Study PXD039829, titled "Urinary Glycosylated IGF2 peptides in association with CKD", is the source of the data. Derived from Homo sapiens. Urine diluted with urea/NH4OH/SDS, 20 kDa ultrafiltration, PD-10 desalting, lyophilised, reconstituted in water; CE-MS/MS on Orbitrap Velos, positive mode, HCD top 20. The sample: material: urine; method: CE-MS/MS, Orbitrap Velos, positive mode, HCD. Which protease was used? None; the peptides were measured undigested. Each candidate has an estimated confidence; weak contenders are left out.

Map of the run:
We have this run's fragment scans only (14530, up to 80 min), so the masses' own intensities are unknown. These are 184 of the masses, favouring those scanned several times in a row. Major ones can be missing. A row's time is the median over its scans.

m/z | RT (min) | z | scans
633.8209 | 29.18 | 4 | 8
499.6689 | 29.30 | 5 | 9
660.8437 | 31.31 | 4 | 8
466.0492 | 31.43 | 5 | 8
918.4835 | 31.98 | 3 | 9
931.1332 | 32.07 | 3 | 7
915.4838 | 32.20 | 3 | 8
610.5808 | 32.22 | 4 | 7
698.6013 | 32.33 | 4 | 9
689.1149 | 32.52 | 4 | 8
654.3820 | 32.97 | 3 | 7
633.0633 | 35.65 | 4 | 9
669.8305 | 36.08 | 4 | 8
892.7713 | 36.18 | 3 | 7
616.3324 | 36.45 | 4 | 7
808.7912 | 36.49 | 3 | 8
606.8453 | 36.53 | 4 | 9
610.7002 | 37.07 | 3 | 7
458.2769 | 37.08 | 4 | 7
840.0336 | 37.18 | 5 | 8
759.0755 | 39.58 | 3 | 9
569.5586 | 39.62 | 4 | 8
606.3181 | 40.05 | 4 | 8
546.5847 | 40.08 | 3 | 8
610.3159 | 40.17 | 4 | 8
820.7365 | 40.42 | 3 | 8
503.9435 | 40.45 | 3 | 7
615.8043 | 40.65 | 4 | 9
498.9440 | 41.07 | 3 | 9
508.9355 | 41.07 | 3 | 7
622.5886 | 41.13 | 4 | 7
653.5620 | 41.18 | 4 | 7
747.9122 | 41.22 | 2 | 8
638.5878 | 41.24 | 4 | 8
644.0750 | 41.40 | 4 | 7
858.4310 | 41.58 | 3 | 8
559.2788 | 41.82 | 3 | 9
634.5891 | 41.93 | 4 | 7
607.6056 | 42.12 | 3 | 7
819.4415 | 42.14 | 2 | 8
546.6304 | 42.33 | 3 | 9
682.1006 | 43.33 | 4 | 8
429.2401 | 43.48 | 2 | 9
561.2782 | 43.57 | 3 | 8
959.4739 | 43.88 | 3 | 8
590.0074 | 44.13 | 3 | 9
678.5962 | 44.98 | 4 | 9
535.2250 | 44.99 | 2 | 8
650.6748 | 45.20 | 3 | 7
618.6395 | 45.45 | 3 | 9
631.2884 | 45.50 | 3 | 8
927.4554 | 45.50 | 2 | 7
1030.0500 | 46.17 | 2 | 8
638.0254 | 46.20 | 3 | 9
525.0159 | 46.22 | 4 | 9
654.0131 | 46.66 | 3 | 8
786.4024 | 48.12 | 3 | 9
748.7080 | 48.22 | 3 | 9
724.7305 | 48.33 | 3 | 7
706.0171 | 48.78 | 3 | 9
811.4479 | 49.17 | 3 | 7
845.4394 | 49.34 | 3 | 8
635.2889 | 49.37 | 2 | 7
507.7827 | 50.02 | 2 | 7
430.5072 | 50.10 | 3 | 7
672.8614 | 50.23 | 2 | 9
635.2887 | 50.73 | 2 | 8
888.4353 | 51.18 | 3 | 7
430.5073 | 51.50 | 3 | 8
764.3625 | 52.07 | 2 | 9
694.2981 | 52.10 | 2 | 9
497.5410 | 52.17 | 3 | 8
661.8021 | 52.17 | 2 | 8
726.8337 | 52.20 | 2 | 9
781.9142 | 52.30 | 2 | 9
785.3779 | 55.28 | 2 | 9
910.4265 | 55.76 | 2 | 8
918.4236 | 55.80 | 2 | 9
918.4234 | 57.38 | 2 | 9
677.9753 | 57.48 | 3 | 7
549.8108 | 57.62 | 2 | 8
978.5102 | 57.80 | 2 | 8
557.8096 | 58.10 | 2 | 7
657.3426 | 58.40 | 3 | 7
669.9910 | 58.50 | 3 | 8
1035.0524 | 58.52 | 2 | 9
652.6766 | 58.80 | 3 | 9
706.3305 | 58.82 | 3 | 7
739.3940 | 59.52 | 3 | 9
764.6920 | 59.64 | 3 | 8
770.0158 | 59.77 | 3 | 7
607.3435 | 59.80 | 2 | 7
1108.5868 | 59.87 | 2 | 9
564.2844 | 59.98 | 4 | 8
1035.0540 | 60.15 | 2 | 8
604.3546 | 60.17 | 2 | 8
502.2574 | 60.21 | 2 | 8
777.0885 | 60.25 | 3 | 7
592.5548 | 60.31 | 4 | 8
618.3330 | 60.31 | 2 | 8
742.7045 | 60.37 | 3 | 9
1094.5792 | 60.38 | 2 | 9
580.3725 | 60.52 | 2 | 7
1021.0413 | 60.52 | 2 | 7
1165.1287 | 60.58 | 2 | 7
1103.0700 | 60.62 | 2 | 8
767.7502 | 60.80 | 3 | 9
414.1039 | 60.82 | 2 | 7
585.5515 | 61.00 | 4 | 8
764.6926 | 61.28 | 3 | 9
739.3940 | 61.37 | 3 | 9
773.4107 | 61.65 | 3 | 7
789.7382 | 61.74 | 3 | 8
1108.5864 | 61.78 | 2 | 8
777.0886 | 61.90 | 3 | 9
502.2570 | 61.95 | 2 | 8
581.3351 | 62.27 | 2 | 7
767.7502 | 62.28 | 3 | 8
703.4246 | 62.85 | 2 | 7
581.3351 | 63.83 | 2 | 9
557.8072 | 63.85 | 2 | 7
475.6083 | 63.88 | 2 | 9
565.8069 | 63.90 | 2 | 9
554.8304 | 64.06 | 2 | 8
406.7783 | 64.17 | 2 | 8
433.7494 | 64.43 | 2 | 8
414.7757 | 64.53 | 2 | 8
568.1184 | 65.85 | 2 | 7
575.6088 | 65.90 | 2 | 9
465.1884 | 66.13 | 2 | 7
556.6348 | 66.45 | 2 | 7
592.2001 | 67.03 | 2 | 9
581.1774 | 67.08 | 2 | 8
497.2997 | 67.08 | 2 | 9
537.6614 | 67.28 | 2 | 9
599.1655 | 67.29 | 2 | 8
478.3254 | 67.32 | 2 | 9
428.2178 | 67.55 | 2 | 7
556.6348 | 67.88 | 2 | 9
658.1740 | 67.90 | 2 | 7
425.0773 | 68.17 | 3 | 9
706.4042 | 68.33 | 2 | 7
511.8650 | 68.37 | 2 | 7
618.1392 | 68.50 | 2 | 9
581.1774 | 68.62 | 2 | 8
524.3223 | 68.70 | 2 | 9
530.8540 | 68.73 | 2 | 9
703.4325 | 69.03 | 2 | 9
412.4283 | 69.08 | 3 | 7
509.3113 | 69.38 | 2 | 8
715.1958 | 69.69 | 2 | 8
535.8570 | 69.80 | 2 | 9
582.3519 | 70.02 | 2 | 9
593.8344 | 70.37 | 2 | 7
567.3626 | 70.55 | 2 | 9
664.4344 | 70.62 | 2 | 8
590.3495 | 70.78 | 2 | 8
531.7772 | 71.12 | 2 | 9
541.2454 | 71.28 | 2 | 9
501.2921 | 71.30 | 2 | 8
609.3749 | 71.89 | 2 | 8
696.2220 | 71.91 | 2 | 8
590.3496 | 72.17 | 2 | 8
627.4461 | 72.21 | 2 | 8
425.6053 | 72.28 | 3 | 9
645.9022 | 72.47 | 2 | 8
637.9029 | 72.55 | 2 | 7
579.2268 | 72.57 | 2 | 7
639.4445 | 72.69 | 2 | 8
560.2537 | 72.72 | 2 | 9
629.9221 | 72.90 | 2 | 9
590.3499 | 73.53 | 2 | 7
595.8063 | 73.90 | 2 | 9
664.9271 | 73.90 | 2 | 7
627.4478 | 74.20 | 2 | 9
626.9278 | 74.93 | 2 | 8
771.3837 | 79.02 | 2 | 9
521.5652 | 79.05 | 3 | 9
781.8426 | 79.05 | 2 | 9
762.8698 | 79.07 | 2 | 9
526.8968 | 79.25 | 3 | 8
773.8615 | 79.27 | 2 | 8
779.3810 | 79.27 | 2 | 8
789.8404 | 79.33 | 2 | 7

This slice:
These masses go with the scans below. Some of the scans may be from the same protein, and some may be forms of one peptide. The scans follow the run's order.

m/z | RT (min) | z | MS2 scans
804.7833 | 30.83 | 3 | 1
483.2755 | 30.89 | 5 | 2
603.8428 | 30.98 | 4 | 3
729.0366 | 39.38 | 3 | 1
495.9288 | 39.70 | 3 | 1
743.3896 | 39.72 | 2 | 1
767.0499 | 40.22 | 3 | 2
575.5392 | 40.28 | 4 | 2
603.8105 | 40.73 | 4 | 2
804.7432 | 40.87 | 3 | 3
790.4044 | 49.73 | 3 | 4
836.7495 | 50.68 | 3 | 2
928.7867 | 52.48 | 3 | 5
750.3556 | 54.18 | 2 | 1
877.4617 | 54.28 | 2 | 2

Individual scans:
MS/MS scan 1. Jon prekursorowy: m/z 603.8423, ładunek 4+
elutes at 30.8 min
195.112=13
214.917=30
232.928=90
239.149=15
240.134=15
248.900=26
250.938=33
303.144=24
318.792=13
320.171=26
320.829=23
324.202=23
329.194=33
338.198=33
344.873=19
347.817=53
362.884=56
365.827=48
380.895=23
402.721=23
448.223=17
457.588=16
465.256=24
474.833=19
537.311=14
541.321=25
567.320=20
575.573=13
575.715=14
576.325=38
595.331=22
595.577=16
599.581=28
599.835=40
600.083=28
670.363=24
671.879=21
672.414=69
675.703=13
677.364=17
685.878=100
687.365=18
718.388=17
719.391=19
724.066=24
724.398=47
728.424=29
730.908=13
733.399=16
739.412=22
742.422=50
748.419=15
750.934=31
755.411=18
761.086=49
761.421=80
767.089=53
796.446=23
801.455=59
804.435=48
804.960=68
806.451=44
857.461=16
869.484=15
Fragment annotation:
- b2-NH3, 303.14
- b2, 320.17
- b5-H2O++, 329.19
- b5++, 338.20
- b6++, 402.72
- b11+++, 457.59
- y8++, 465.26
- internal PLRAE, 567.32
- b4, 576.33
- parent-NH3++++, 599.58
- parent-NH3++++ iso1, 599.84
- parent-NH3++++ iso2, 600.08
- y6, 672.41
- b17+++, 675.70
- b11-NH3++, 677.36
- b11++, 685.88
- b18+++, 718.39
- b12++, 742.42
- b19+++, 761.09
- b19+++ iso1, 761.42
- y14-NH3++, 796.45
- y7, 801.46
- b6, 804.44
- y14++, 804.96
- b13++, 806.45
- y15++, 869.48
Match: YRQKVEPLRAELQEGARQKL (high)
Protein: Apolipoprotein A-I (APOA1, P02647)

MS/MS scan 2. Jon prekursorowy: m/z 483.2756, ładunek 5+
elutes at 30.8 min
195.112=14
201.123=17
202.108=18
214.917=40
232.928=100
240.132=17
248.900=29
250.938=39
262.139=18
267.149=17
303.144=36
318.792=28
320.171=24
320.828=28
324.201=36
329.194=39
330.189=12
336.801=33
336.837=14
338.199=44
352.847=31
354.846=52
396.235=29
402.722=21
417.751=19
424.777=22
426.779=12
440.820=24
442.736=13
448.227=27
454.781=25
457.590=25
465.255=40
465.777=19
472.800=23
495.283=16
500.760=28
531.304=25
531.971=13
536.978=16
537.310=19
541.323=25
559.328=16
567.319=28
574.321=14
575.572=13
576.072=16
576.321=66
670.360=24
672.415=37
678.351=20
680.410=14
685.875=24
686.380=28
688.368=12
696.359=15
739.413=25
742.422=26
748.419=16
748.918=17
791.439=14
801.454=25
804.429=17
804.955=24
Same neutral mass as scan 1, at another charge and at about the same time. The peaks in common include that scan's b6++, b11++, b11+++, b12++, y6, y7, y8++ and y14++.
Fragment annotation:
- b2-NH3, 303.14
- b2, 320.17
- b5-H2O++, 329.19
- b5++, 338.20
- b6++, 402.72
- b7-NH3++, 442.74
- b3, 448.23
- b11+++, 457.59
- y8++, 465.26
- b12+++, 495.28
- y14+++, 536.98
- y14+++ iso1, 537.31
- internal PLRAE, 567.32
- b4, 576.32
- y6, 672.42
- internal PLRAEL, 680.41
- b11++, 685.88
- b11++ iso1, 686.38
- b12++, 742.42
- y7, 801.45
- b6, 804.43
- y14++, 804.96
Match: YRQKVEPLRAELQEGARQKL (fairly high)
Protein: Apolipoprotein A-I (APOA1, P02647)

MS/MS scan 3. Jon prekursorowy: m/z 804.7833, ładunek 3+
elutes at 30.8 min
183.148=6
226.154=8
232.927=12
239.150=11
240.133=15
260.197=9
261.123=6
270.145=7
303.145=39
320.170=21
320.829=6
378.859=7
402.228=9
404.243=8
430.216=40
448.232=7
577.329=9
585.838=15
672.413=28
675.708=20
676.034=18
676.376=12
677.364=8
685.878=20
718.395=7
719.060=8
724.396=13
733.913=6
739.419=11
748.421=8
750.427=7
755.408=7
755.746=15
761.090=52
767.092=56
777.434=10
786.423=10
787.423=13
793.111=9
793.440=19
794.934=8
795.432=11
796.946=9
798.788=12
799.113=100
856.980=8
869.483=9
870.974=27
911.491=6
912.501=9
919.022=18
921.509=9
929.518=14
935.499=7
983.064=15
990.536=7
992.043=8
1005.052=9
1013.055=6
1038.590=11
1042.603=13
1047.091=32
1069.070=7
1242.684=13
Same neutral mass as scan 1, at another charge and at about the same time. Recurring here: scan 1's b2, b11++, y6 and y15++.
Fragment annotation:
- y2, 260.20
- b2-NH3, 303.15
- b2, 320.17
- b3-H2O, 430.22
- b3, 448.23
- b9-NH3++, 577.33
- b9++, 585.84
- y6, 672.41
- b11-NH3++, 677.36
- b11++, 685.88
- b12-NH3++, 733.91
- y19+++, 750.43
- b6-H2O, 786.42
- b6-NH3, 787.42
- parent-H2O+++, 798.79
- parent-NH3+++, 799.11
- y15++, 869.48
- b14++, 870.97
- y8-H2O, 911.49
- y8-NH3, 912.50
- y16++, 919.02
- y8, 929.52
- y17++, 983.06
- b17++, 1013.06
- y18-NH3++, 1038.59
- y9, 1042.60
- y18++, 1047.09
- y11, 1242.68
Match: YRQKVEPLRAELQEGARQKL (fairly high)
Protein: Apolipoprotein A-I (APOA1, P02647)

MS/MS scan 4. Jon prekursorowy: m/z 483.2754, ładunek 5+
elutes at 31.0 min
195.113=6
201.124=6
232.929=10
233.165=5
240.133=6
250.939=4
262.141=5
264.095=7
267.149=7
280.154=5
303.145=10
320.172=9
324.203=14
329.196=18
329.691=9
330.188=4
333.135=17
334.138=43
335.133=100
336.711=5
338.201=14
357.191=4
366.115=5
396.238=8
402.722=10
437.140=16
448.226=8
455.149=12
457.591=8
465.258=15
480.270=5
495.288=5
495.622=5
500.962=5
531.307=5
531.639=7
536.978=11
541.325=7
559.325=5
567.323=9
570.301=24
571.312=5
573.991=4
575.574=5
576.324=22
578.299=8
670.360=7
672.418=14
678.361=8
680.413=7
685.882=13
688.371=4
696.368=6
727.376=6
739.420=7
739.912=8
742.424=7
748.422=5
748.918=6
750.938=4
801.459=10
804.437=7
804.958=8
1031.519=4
Same neutral mass as scan 1, at another charge and at about the same time. Recurring here: that scan's b6++, b11++, b11+++, b12++, y6, y7, y8++ and y14++.
Fragment annotation:
- b4-NH3++, 280.15
- b2-NH3, 303.15
- b2, 320.17
- b5-H2O++, 329.20
- b5-NH3++, 329.69
- y6++, 336.71
- b5++, 338.20
- internal RAE, 357.19
- b6++, 402.72
- b3, 448.23
- b11+++, 457.59
- y8++, 465.26
- b12+++, 495.29
- b12+++ iso1, 495.62
- y14+++, 536.98
- internal PLRAE, 567.32
- b4, 576.32
- y6, 672.42
- internal PLRAEL, 680.41
- b11++, 685.88
- b12++, 742.42
- y7, 801.46
- b6, 804.44
- y14++, 804.96
Match: YRQKVEPLRAELQEGARQKL (fairly high)
Protein: Apolipoprotein A-I (APOA1, P02647)

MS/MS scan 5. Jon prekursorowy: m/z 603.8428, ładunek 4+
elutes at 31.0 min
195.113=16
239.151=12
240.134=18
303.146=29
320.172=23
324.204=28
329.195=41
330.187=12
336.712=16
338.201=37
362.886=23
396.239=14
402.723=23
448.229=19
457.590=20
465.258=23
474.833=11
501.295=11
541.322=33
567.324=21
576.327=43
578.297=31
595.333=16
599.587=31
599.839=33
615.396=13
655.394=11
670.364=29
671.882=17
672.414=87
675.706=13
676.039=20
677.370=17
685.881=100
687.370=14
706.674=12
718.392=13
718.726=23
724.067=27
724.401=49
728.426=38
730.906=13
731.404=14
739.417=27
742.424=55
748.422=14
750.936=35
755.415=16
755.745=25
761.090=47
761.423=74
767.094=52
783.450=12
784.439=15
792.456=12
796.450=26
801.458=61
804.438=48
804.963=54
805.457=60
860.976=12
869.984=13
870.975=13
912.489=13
Same neutral mass as scan 2, in a different charge state and at about the same time. The peaks in common include scan 2's b6++, b11++, b11+++, b12++, y6, y7, y8++ and y14++.
Fragment annotation:
- b2-NH3, 303.15
- b2, 320.17
- b5-H2O++, 329.20
- y6++, 336.71
- b5++, 338.20
- b6++, 402.72
- b3, 448.23
- b11+++, 457.59
- y8++, 465.26
- internal PLRAE, 567.32
- b4, 576.33
- parent-NH3++++, 599.59
- parent-NH3++++ iso1, 599.84
- y5, 615.40
- y6-NH3, 655.39
- y6, 672.41
- b17+++, 675.71
- b17+++ iso1, 676.04
- b11-NH3++, 677.37
- b11++, 685.88
- b18+++, 718.39
- b18+++ iso1, 718.73
- b12++, 742.42
- b19+++, 761.09
- b19+++ iso1, 761.42
- y7-H2O, 783.45
- y7-NH3, 784.44
- y14-NH3++, 796.45
- y7, 801.46
- b6, 804.44
- y14++, 804.96
- y14++ iso1, 805.46
- y15-NH3++, 860.98
- b14++, 870.98
- y8-NH3, 912.49
Match: YRQKVEPLRAELQEGARQKL (high)
Protein: Apolipoprotein A-I (APOA1, P02647)

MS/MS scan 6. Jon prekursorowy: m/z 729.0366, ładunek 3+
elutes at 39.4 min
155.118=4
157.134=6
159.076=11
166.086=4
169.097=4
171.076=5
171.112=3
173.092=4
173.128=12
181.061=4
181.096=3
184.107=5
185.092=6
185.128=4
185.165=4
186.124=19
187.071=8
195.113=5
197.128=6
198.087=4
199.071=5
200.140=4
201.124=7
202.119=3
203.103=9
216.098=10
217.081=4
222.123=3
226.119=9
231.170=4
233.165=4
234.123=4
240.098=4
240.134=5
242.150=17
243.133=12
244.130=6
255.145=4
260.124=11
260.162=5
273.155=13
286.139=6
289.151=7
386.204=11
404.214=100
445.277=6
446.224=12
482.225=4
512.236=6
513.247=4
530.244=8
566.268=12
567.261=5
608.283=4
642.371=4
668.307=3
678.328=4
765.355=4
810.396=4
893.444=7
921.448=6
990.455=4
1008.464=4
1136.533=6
Fragment annotation:
- b3++, 166.09
- b2-H2O, 226.12
- y2-H2O, 242.15
- y2-NH3, 243.13
- b2, 244.13
- y2, 260.16
- y4, 445.28
- a8, 893.44
- b8, 921.45
- b9-H2O, 990.46
- b9, 1008.46
- b10, 1136.53
Match: KDSGRDYVSQFEGSALGKQL (fairly high)
Protein: Apolipoprotein A-I (APOA1, P02647)

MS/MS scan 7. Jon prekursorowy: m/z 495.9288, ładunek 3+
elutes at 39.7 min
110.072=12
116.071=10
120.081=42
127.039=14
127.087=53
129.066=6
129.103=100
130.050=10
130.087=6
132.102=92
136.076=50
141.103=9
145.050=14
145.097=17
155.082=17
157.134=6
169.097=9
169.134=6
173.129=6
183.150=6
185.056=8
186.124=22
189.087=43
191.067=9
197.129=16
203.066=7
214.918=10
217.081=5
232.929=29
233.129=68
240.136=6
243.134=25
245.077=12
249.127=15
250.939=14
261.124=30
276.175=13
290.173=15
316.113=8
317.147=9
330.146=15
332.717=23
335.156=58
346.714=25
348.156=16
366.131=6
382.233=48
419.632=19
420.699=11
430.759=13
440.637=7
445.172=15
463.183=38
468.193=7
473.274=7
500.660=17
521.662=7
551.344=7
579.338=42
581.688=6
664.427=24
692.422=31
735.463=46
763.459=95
Fragment annotation:
- imm. H, 110.07
- y1, 132.10
- imm. Y, 136.08
- a2, 157.13
- y2-H2O, 243.13
- b5++, 290.17
- internal PYS-H2O, 330.15
- b6++, 346.71
- internal PYS, 348.16
- internal YSD, 366.13
- b7++, 382.23
- b8++, 430.76
- internal PYSD, 463.18
- a5, 551.34
- b5, 579.34
- a6, 664.43
- b6, 692.42
- a7, 735.46
- b7, 763.46
Match: ALRTHLAPYSDEL (fairly high)
Protein: Apolipoprotein A-I (APOA1, P02647)

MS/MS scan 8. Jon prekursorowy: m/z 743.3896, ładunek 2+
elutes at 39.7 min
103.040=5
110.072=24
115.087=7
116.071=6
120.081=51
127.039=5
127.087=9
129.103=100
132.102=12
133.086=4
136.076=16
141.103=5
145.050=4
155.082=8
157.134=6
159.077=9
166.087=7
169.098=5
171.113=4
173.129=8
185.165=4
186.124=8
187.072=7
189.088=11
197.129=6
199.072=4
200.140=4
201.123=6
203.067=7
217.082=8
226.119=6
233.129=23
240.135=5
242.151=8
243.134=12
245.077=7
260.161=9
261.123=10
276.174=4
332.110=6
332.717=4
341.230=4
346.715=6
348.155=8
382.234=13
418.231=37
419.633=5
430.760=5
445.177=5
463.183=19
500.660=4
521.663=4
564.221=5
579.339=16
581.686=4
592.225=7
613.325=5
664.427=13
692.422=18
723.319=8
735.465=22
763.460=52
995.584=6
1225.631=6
The same neutral mass as scan 7, in a different charge state and at about the same time. The peaks in common include scan 7's b5, b6, b6++, b7, b7++, b8++ and y1.
Fragment annotation:
- imm. H, 110.07
- y1, 132.10
- imm. Y, 136.08
- a2, 157.13
- y2-H2O, 243.13
- internal SDE, 332.11
- b3, 341.23
- b6++, 346.72
- internal PYS, 348.16
- b7++, 382.23
- b8++, 430.76
- internal PYSD, 463.18
- b5, 579.34
- internal PYSDE, 592.23
- b11++, 613.33
- a6, 664.43
- b6, 692.42
- y6, 723.32
- a7, 735.47
- b7, 763.46
- b11, 1225.63
Match: ALRTHLAPYSDEL (high)
Protein: Apolipoprotein A-I (APOA1, P02647)

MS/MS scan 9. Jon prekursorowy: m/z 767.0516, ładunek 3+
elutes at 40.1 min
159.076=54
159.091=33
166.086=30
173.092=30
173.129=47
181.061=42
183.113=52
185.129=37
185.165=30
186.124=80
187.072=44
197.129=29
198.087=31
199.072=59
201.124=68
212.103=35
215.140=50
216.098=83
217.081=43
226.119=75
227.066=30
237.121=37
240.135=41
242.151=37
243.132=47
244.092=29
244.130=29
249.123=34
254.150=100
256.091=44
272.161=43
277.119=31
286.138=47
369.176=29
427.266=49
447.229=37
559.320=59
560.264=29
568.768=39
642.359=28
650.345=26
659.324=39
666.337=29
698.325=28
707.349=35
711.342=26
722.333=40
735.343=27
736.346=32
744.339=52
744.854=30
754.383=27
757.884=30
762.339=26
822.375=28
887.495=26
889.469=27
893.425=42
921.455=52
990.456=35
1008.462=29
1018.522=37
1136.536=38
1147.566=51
Compared with scan 6, this peptide measures about 114.05 Da heavier. Recurring here: that scan's b2, b3++, b8, b9 and b10. Shifted by that mass: scan 6's y4 to 559.32 (y5 here).
Fragment annotation:
- b3++, 166.09
- internal GSA-H2O, 198.09
- internal GSA, 216.10
- b2-H2O, 226.12
- internal ALG, 242.15
- b2, 244.13
- internal SAL-H2O, 254.15
- internal SAL, 272.16
- internal LGKQ, 427.27
- y5, 559.32
- b10-NH3++, 560.26
- b10++, 568.77
- b6, 659.32
- b12-NH3++, 698.33
- b13++, 735.34
- b7, 822.38
- y9, 887.50
- b8, 921.46
- b9-H2O, 990.46
- b9, 1008.46
- b10, 1136.54
Match: KDSGRDYVSQFEGSALGKQLN (high)
Protein: Apolipoprotein A-I (APOA1, P02647)

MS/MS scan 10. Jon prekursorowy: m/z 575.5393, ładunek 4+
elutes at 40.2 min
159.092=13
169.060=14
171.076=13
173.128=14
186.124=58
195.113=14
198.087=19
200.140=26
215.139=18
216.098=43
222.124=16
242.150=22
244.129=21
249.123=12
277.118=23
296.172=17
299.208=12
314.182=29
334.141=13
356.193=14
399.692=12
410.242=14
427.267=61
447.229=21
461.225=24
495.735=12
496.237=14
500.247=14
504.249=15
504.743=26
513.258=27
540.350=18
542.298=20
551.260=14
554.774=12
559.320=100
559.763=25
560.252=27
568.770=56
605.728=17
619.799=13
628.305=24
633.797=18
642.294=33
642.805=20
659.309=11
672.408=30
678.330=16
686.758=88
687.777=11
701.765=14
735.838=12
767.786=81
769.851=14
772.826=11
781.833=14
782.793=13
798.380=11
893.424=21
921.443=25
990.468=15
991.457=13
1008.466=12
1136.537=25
Same neutral mass as scan 9, at another charge and at about the same time. Recurring here: scan 9's b2, b6, b8, b9, b10, b10++ and y5.
Fragment annotation:
- internal GSA-H2O, 198.09
- internal GSA, 216.10
- internal ALG, 242.15
- b2, 244.13
- internal LGK, 299.21
- internal GKQ, 314.18
- internal FEG, 334.14
- y3-H2O, 356.19
- internal LGKQ, 427.27
- b8++, 461.23
- b9-H2O++, 495.74
- b9-NH3++, 496.24
- b9++, 504.74
- y5-NH3, 542.30
- y5, 559.32
- b10-H2O++, 559.76
- b10-NH3++, 560.25
- b10++, 568.77
- b11-NH3++, 633.80
- b11++, 642.29
- b6, 659.31
- y6, 672.41
- b14-H2O++, 769.85
- b8, 921.44
- b9-H2O, 990.47
- b9-NH3, 991.46
- b9, 1008.47
- b10, 1136.54
Match: KDSGRDYVSQFEGSALGKQLN (fairly high)
Protein: Apolipoprotein A-I (APOA1, P02647)

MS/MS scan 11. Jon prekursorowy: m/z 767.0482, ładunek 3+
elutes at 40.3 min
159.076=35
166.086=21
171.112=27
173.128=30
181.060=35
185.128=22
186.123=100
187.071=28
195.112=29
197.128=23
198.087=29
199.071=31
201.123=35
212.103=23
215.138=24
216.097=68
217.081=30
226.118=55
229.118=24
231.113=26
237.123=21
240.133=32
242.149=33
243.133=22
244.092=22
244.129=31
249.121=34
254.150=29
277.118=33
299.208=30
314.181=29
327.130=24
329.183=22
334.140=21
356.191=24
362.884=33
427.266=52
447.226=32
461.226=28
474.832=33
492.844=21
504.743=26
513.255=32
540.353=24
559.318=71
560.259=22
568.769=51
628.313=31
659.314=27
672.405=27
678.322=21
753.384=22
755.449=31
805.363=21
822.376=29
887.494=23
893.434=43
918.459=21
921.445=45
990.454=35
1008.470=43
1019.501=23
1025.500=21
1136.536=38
The same neutral mass as scan 10, at another charge and at about the same time. Recurring here: scan 10's b8, b8++, b9, b9++, b10, b10++, y5 and y6.
Fragment annotation:
- b3++, 166.09
- internal GSA-H2O, 198.09
- internal GSA, 216.10
- b2-H2O, 226.12
- y2-NH3, 229.12
- internal ALG, 242.15
- b2, 244.13
- internal LGK, 299.21
- internal GKQ, 314.18
- internal GSAL, 329.18
- internal FEG, 334.14
- y3-H2O, 356.19
- internal LGKQ, 427.27
- b8++, 461.23
- b9++, 504.74
- y5, 559.32
- b10-NH3++, 560.26
- b10++, 568.77
- b6, 659.31
- y6, 672.41
- b7-NH3, 805.36
- b7, 822.38
- y9, 887.49
- b8, 921.45
- b9-H2O, 990.45
- b9, 1008.47
- y19-H2O++, 1019.50
- b10, 1136.54
Match: KDSGRDYVSQFEGSALGKQLN (high)
Protein: Apolipoprotein A-I (APOA1, P02647)

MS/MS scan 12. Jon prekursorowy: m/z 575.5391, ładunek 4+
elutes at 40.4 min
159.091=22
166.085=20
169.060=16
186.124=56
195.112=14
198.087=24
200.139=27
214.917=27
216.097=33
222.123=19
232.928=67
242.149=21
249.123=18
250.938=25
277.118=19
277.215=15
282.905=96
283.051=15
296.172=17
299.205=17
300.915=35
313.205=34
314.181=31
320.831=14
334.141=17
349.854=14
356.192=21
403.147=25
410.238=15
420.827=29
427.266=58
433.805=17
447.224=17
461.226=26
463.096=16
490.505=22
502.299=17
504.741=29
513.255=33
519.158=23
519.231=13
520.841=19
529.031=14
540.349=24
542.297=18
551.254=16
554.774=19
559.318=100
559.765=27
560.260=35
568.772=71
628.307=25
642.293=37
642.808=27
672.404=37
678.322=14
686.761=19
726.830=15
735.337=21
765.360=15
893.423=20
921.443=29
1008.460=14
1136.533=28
Same precursor as scan 10 and at about the same time. The peaks in common include scan 10's b8, b8++, b9++, b10, b10++, y5 and y6.
Fragment annotation:
- b3++, 166.09
- internal GSA-H2O, 198.09
- internal GSA, 216.10
- internal ALG, 242.15
- internal GKQ, 314.18
- internal FEG, 334.14
- y3-H2O, 356.19
- internal LGKQ, 427.27
- b8++, 461.23
- y4, 502.30
- b9++, 504.74
- y5-NH3, 542.30
- y5, 559.32
- b10-H2O++, 559.77
- b10-NH3++, 560.26
- b10++, 568.77
- y6, 672.40
- b13-NH3++, 726.83
- b13++, 735.34
- b8, 921.44
- b10, 1136.53
Match: KDSGRDYVSQFEGSALGKQLN (fairly high)
Protein: Apolipoprotein A-I (APOA1, P02647)

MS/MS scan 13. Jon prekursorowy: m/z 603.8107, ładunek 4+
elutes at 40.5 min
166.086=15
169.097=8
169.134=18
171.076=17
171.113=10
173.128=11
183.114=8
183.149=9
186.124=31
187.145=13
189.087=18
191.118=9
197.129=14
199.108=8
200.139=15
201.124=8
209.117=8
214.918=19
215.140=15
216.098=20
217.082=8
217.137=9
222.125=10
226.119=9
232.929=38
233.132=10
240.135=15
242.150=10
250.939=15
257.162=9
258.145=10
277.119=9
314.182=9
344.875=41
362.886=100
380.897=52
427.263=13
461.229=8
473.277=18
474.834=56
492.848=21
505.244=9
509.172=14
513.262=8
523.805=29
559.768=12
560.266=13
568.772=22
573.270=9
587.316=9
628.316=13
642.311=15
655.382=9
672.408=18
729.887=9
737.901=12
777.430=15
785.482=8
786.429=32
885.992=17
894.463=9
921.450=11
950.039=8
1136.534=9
Against scan 9, this peptide measures about 113.08 Da heavier. The peaks in common include scan 9's b3++, b8, b10 and b10++. Shifted by that mass: scan 9's y5 to 672.41 (y6 here).
Fragment annotation:
- b3++, 166.09
- b2-H2O, 226.12
- b8++, 461.23
- b10-H2O++, 559.77
- b10-NH3++, 560.27
- b10++, 568.77
- b11++, 642.31
- y6-NH3, 655.38
- y6, 672.41
- y7, 785.48
- b8, 921.45
- b10, 1136.53
Match: KDSGRDYVSQFEGSALGKQLNL (fairly high)
Protein: Apolipoprotein A-I (APOA1, P02647)

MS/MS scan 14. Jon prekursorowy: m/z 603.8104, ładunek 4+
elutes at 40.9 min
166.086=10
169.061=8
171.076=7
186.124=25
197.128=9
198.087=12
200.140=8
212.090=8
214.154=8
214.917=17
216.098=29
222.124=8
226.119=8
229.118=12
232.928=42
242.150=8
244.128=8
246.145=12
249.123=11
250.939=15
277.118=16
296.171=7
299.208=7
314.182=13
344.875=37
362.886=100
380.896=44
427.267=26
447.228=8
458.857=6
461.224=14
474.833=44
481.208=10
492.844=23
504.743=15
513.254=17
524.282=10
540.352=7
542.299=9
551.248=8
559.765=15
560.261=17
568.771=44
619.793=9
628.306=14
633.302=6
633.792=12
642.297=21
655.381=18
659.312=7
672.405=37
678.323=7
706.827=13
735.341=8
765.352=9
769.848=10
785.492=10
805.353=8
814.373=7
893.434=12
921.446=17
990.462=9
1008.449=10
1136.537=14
Same precursor as scan 13 and at about the same time. Shared peaks include that scan's b3++, b8, b8++, b10, b10++, b11++, y6 and y7.
Fragment annotation:
- b3++, 166.09
- internal GSA-H2O, 198.09
- internal GSA, 216.10
- b2-H2O, 226.12
- y2-NH3, 229.12
- internal ALG, 242.15
- b2, 244.13
- y2, 246.15
- internal LGK, 299.21
- internal GKQ, 314.18
- internal LGKQ, 427.27
- b8++, 461.22
- b9++, 504.74
- b10-H2O++, 559.77
- b10-NH3++, 560.26
- b10++, 568.77
- b11-H2O++, 633.30
- b11-NH3++, 633.79
- b11++, 642.30
- y6-NH3, 655.38
- b6, 659.31
- y6, 672.41
- b12++, 706.83
- b13++, 735.34
- b14-H2O++, 769.85
- y7, 785.49
- b7-NH3, 805.35
- b15++, 814.37
- b8, 921.45
- b9-H2O, 990.46
- b10, 1136.54
Match: KDSGRDYVSQFEGSALGKQLNL (high)
Protein: Apolipoprotein A-I (APOA1, P02647)

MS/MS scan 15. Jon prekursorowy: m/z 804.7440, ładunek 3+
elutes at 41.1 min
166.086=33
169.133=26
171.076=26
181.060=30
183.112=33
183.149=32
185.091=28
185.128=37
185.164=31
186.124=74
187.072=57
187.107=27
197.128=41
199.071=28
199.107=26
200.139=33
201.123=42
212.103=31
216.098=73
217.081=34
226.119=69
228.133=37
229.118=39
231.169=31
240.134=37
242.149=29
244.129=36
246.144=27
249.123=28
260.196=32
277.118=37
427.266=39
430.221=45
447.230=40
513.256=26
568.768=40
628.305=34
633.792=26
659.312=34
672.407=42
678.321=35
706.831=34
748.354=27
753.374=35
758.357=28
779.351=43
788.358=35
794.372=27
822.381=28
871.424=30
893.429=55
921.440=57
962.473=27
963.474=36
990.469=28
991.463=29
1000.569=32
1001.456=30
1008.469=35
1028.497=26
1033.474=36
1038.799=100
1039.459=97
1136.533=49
The same neutral mass as scan 14, at another charge and at about the same time. Recurring here: scan 14's b3++, b6, b8, b10, b10++, b12++, y2 and y6.
Fragment annotation:
- b3++, 166.09
- internal GSA, 216.10
- b2-H2O, 226.12
- y2-H2O, 228.13
- y2-NH3, 229.12
- internal ALG, 242.15
- b2, 244.13
- y2, 246.14
- internal LGKQ, 427.27
- b10++, 568.77
- b11-NH3++, 633.79
- b6, 659.31
- y6, 672.41
- b12++, 706.83
- b7, 822.38
- b8, 921.44
- b18++, 963.47
- b9-H2O, 990.47
- b9-NH3, 991.46
- y10, 1000.57
- b9, 1008.47
- b10, 1136.53
Match: KDSGRDYVSQFEGSALGKQLNL (high)
Protein: Apolipoprotein A-I (APOA1, P02647)

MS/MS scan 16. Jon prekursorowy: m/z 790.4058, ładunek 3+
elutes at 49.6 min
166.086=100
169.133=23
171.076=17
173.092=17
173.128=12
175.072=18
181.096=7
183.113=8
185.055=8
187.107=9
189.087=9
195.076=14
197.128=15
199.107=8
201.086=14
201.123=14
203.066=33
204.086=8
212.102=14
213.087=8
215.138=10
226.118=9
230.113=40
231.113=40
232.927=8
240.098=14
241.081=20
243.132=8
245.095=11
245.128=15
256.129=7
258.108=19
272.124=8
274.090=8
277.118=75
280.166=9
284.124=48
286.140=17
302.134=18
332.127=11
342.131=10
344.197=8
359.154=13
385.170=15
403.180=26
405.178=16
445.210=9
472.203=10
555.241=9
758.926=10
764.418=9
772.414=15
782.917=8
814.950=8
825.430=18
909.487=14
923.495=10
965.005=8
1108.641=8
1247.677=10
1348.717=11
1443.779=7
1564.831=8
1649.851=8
Fragment annotation:
- y1, 166.09
- internal PV-CO, 169.13
- internal TS-H2O, 171.08
- internal VT-CO, 173.13
- a2, 175.07
- internal VT-H2O, 183.11
- b2-H2O, 185.06
- internal SV, 187.11
- internal TS, 189.09
- internal PV, 197.13
- internal VT, 201.12
- b2, 203.07
- internal TQ-H2O, 212.10
- internal TQ, 230.11
- internal EQ-H2O, 240.10
- internal EQ, 258.11
- y2-H2O, 277.12
- b3-H2O, 284.12
- b3, 302.13
- internal TQE, 359.15
- b4-H2O, 385.17
- b4, 403.18
- y3-H2O, 405.18
- b5-H2O, 472.20
- y13-NH3++, 764.42
- b15++, 825.43
- b17++, 923.50
- b18-H2O++, 965.01
- b15, 1649.85
Match: DSVTSTFSKLREQLGPVTQEF (fairly high)
Protein: Apolipoprotein A-I (APOA1, P02647)

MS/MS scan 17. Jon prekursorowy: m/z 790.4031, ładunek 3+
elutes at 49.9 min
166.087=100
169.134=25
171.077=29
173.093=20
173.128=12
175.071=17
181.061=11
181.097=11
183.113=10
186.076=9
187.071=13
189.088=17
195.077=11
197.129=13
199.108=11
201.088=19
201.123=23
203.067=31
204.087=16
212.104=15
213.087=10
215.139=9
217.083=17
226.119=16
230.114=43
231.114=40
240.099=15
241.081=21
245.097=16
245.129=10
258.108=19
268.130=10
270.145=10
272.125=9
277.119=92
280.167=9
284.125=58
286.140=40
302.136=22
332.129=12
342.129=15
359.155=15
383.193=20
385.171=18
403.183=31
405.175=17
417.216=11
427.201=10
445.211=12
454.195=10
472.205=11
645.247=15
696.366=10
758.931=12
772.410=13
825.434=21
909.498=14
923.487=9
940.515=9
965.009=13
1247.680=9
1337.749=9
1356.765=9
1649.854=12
The same precursor as scan 16 and at about the same time. The peaks in common include that scan's b2, b3, b4, b15, b15++, b17++ and y1.
Fragment annotation:
- y1, 166.09
- a2, 175.07
- b2, 203.07
- y2-H2O, 277.12
- b3-H2O, 284.13
- b3, 302.14
- internal TQE, 359.16
- b4-H2O, 385.17
- b4, 403.18
- y3-H2O, 405.18
- b5-H2O, 472.21
- b15++, 825.43
- b17++, 923.49
- b18-H2O++, 965.01
- b15, 1649.85
Match: DSVTSTFSKLREQLGPVTQEF (fairly high)
Protein: Apolipoprotein A-I (APOA1, P02647)

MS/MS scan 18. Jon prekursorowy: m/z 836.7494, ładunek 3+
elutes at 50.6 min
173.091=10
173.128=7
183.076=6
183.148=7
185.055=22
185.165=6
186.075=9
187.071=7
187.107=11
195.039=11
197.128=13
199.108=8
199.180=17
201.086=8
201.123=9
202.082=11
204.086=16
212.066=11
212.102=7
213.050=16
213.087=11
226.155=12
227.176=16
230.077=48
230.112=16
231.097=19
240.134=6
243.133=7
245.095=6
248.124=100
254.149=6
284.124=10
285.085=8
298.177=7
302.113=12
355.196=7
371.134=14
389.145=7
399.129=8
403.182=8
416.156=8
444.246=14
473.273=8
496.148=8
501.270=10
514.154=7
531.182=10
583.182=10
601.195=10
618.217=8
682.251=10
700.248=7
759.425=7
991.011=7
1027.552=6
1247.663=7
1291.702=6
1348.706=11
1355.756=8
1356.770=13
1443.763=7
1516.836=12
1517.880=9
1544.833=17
Fragment annotation:
- internal VT-CO, 173.13
- internal SV, 187.11
- internal PV, 197.13
- internal VT, 201.12
- a2, 202.08
- b2-H2O, 212.07
- b2-NH3, 213.05
- b2, 230.08
- y2-H2O, 230.11
- y2-NH3, 231.10
- y2, 248.12
- internal GPV, 254.15
- internal PVT, 298.18
- internal WD, 302.11
- internal GPVT, 355.20
- internal WDS-H2O, 371.13
- internal WDS, 389.15
- b3-NH3, 399.13
- internal DSVT, 403.18
- b3, 416.16
- y4, 444.25
- y5, 501.27
- b4-NH3, 514.15
- b4, 531.18
- b5-NH3, 601.20
- b5, 618.22
- y9, 1027.55
- y12, 1355.76
Match: DNWDSVTSTFSKLREQLGPVTQ (fairly high)
Protein: Apolipoprotein A-I (APOA1, P02647)

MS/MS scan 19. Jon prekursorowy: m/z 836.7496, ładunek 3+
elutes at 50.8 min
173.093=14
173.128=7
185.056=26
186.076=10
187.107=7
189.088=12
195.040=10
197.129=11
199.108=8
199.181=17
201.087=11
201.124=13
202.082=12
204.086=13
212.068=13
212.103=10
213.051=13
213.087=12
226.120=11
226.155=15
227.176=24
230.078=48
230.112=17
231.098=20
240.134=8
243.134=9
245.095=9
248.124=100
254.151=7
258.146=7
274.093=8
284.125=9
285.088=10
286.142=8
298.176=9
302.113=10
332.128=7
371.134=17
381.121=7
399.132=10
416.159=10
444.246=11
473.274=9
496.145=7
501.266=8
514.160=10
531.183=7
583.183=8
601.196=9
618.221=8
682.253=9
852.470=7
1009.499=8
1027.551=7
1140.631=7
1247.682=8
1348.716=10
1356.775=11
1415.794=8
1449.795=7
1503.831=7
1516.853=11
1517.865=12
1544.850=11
The same precursor as scan 18 and at about the same time. Recurring here: scan 18's b2, b3, b4, b5, y2, y4, y5 and y9.
Fragment annotation:
- a2, 202.08
- b2-H2O, 212.07
- b2-NH3, 213.05
- b2, 230.08
- y2-H2O, 230.11
- y2-NH3, 231.10
- y2, 248.12
- internal GPV, 254.15
- internal PVT, 298.18
- b3-NH3, 399.13
- b3, 416.16
- y4, 444.25
- y5, 501.27
- b4-NH3, 514.16
- b4, 531.18
- b5-NH3, 601.20
- b5, 618.22
- y9, 1027.55
- y10, 1140.63
Match: DNWDSVTSTFSKLREQLGPVTQ (fairly high)
Protein: Apolipoprotein A-I (APOA1, P02647)

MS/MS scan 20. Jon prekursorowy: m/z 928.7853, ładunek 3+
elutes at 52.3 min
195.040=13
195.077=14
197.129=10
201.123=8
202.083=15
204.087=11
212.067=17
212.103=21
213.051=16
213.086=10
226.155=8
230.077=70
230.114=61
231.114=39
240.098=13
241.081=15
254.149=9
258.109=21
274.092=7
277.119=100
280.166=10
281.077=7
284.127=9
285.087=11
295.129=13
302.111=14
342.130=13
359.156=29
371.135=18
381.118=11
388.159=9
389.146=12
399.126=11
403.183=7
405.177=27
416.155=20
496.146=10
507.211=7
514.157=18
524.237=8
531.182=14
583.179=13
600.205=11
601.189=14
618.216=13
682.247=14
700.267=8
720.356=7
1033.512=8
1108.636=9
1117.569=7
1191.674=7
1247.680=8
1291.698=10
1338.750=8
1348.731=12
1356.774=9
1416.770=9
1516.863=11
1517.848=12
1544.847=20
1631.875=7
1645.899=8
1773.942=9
Relative to scan 19, the neutral mass is about 276.11 Da heavier. Shared peaks include that scan's b2, b3, b4 and b5. Moved by the same mass: that scan's y2 to 524.24 (y4 here), y4 to 720.36 (y6 here).
Fragment annotation:
- internal PV, 197.13
- internal VT, 201.12
- a2, 202.08
- b2-H2O, 212.07
- internal TQ-H2O, 212.10
- b2-NH3, 213.05
- b2, 230.08
- internal TQ, 230.11
- internal EQ-H2O, 240.10
- internal GPV, 254.15
- internal EQ, 258.11
- y2-H2O, 277.12
- y2, 295.13
- internal TQE, 359.16
- internal WDS-H2O, 371.14
- a3, 388.16
- internal WDS, 389.15
- b3-NH3, 399.13
- internal DSVT, 403.18
- y3-H2O, 405.18
- b3, 416.16
- y4-NH3, 507.21
- b4-NH3, 514.16
- y4, 524.24
- b4, 531.18
- b5-H2O, 600.21
- b5-NH3, 601.19
- b5, 618.22
- y6, 720.36
- y13, 1544.85
- y14, 1631.88
Match: DNWDSVTSTFSKLREQLGPVTQEF (fairly high)
Protein: Apolipoprotein A-I (APOA1, P02647)

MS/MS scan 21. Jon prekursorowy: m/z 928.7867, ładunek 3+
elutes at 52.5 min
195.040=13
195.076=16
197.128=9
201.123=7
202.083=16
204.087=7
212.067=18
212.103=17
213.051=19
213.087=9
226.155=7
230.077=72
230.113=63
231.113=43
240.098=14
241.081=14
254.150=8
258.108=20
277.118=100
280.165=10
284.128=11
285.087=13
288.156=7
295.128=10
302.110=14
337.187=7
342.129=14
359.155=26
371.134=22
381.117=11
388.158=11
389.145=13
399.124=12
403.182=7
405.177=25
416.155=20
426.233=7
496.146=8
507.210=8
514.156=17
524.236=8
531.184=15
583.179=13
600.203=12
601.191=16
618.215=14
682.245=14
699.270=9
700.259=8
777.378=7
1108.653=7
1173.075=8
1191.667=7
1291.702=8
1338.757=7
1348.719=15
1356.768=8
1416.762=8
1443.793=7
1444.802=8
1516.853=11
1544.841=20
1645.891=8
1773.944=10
Same precursor as scan 20 and at about the same time. The peaks in common include scan 20's b2, b3, b4, b5, y2, y4 and y13.
Fragment annotation:
- internal PV, 197.13
- internal VT, 201.12
- a2, 202.08
- b2-H2O, 212.07
- internal TQ-H2O, 212.10
- b2-NH3, 213.05
- b2, 230.08
- internal TQ, 230.11
- internal EQ-H2O, 240.10
- internal GPV, 254.15
- internal EQ, 258.11
- y2-H2O, 277.12
- internal SVT, 288.16
- y2, 295.13
- internal TQE, 359.16
- internal WDS-H2O, 371.13
- a3, 388.16
- internal WDS, 389.15
- internal DSVT, 403.18
- y3-H2O, 405.18
- b3, 416.16
- internal PVTQ, 426.23
- y4-NH3, 507.21
- b4-NH3, 514.16
- y4, 524.24
- b4, 531.18
- b5-H2O, 600.20
- b5-NH3, 601.19
- b5, 618.22
- b6-H2O, 699.27
- b6-NH3, 700.26
- y7, 777.38
- b21-NH3++, 1173.08
- y13, 1544.84
Match: DNWDSVTSTFSKLREQLGPVTQEF (fairly high)
Protein: Apolipoprotein A-I (APOA1, P02647)

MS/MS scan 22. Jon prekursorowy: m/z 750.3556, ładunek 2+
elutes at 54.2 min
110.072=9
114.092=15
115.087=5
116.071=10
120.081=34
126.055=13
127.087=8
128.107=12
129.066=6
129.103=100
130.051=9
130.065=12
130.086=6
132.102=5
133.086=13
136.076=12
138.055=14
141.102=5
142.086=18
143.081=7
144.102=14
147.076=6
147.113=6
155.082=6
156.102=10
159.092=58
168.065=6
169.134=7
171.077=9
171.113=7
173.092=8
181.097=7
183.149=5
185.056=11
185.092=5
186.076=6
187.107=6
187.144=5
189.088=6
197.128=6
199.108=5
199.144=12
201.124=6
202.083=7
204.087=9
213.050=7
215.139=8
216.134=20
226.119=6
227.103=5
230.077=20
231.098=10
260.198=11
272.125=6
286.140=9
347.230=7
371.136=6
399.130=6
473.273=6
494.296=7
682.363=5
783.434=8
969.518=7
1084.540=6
Fragment annotation:
- y1-H2O, 114.09
- imm. F, 120.08
- y1, 132.10
- imm. W, 159.09
- a2, 202.08
- b2-NH3, 213.05
- b2, 230.08
- y2, 260.20
- y3, 347.23
- b3-NH3, 399.13
- y4, 494.30
- y7, 783.43
- y9, 969.52
- y10, 1084.54
Match: DNWDSVTSTFSKL (high)
Protein: Apolipoprotein A-I (APOA1, P02647)

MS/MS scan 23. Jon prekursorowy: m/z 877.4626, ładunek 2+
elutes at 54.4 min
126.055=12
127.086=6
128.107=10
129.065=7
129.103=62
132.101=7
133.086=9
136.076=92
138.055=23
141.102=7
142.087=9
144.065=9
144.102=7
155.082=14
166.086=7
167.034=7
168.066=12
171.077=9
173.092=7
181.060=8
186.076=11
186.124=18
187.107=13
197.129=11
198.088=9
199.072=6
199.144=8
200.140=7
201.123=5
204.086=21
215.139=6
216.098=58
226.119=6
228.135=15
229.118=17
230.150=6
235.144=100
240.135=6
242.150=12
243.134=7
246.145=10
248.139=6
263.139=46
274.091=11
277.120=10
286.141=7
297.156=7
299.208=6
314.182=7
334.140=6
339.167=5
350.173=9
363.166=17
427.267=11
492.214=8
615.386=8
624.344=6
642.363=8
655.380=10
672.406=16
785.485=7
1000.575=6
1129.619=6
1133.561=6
Against scan 15, this peptide measures about 658.30 Da lighter. The peaks in common include scan 15's y2, y6 and y10. Shifted by that mass: that scan's b8 to 263.14 (b2 here), b9 to 350.17 (b3 here).
Fragment annotation:
- y1, 132.10
- imm. Y, 136.08
- internal GSA-H2O, 198.09
- internal GSA, 216.10
- y2-H2O, 228.14
- y2-NH3, 229.12
- a2, 235.14
- internal ALG, 242.15
- y2, 246.15
- b2, 263.14
- internal LGK, 299.21
- internal GKQ, 314.18
- internal FEG, 334.14
- b3, 350.17
- internal SQF, 363.17
- internal LGKQ, 427.27
- y5, 615.39
- y6-NH3, 655.38
- y6, 672.41
- y7, 785.49
- y10, 1000.58
- y11, 1129.62
Match: YVSQFEGSALGKQLNL (high)
Protein: Apolipoprotein A-I (APOA1, P02647)

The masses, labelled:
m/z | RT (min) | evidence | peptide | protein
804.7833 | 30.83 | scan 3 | YRQKVEPLRAELQEGARQKL | APOA1
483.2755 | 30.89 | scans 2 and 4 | YRQKVEPLRAELQEGARQKL | APOA1
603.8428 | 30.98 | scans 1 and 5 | YRQKVEPLRAELQEGARQKL | APOA1
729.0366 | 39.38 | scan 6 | KDSGRDYVSQFEGSALGKQL | APOA1
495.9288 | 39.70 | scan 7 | ALRTHLAPYSDEL | APOA1
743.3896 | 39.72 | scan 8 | ALRTHLAPYSDEL | APOA1
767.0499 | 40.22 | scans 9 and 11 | KDSGRDYVSQFEGSALGKQLN | APOA1
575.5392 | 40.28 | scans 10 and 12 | KDSGRDYVSQFEGSALGKQLN | APOA1
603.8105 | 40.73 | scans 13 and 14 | KDSGRDYVSQFEGSALGKQLNL | APOA1
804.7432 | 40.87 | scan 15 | KDSGRDYVSQFEGSALGKQLNL | APOA1
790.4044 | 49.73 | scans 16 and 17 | DSVTSTFSKLREQLGPVTQEF | APOA1
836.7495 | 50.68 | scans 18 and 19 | DNWDSVTSTFSKLREQLGPVTQ | APOA1
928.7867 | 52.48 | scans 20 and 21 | DNWDSVTSTFSKLREQLGPVTQEF | APOA1
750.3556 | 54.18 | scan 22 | DNWDSVTSTFSKL | APOA1
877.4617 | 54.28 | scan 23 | YVSQFEGSALGKQLNL | APOA1

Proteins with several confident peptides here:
- Scans 1, 2, 3, 4, 5, 6, 7, 8, 9, 10, 11, 12, 13, 14, 15, 16, 17, 18, 19, 20, 21, 22 and 23: 10 peptides of Apolipoprotein A-I (APOA1, P02647). These scans cover residues 47-68, 72-95, 139-158 and 182-194 of its 267 residues.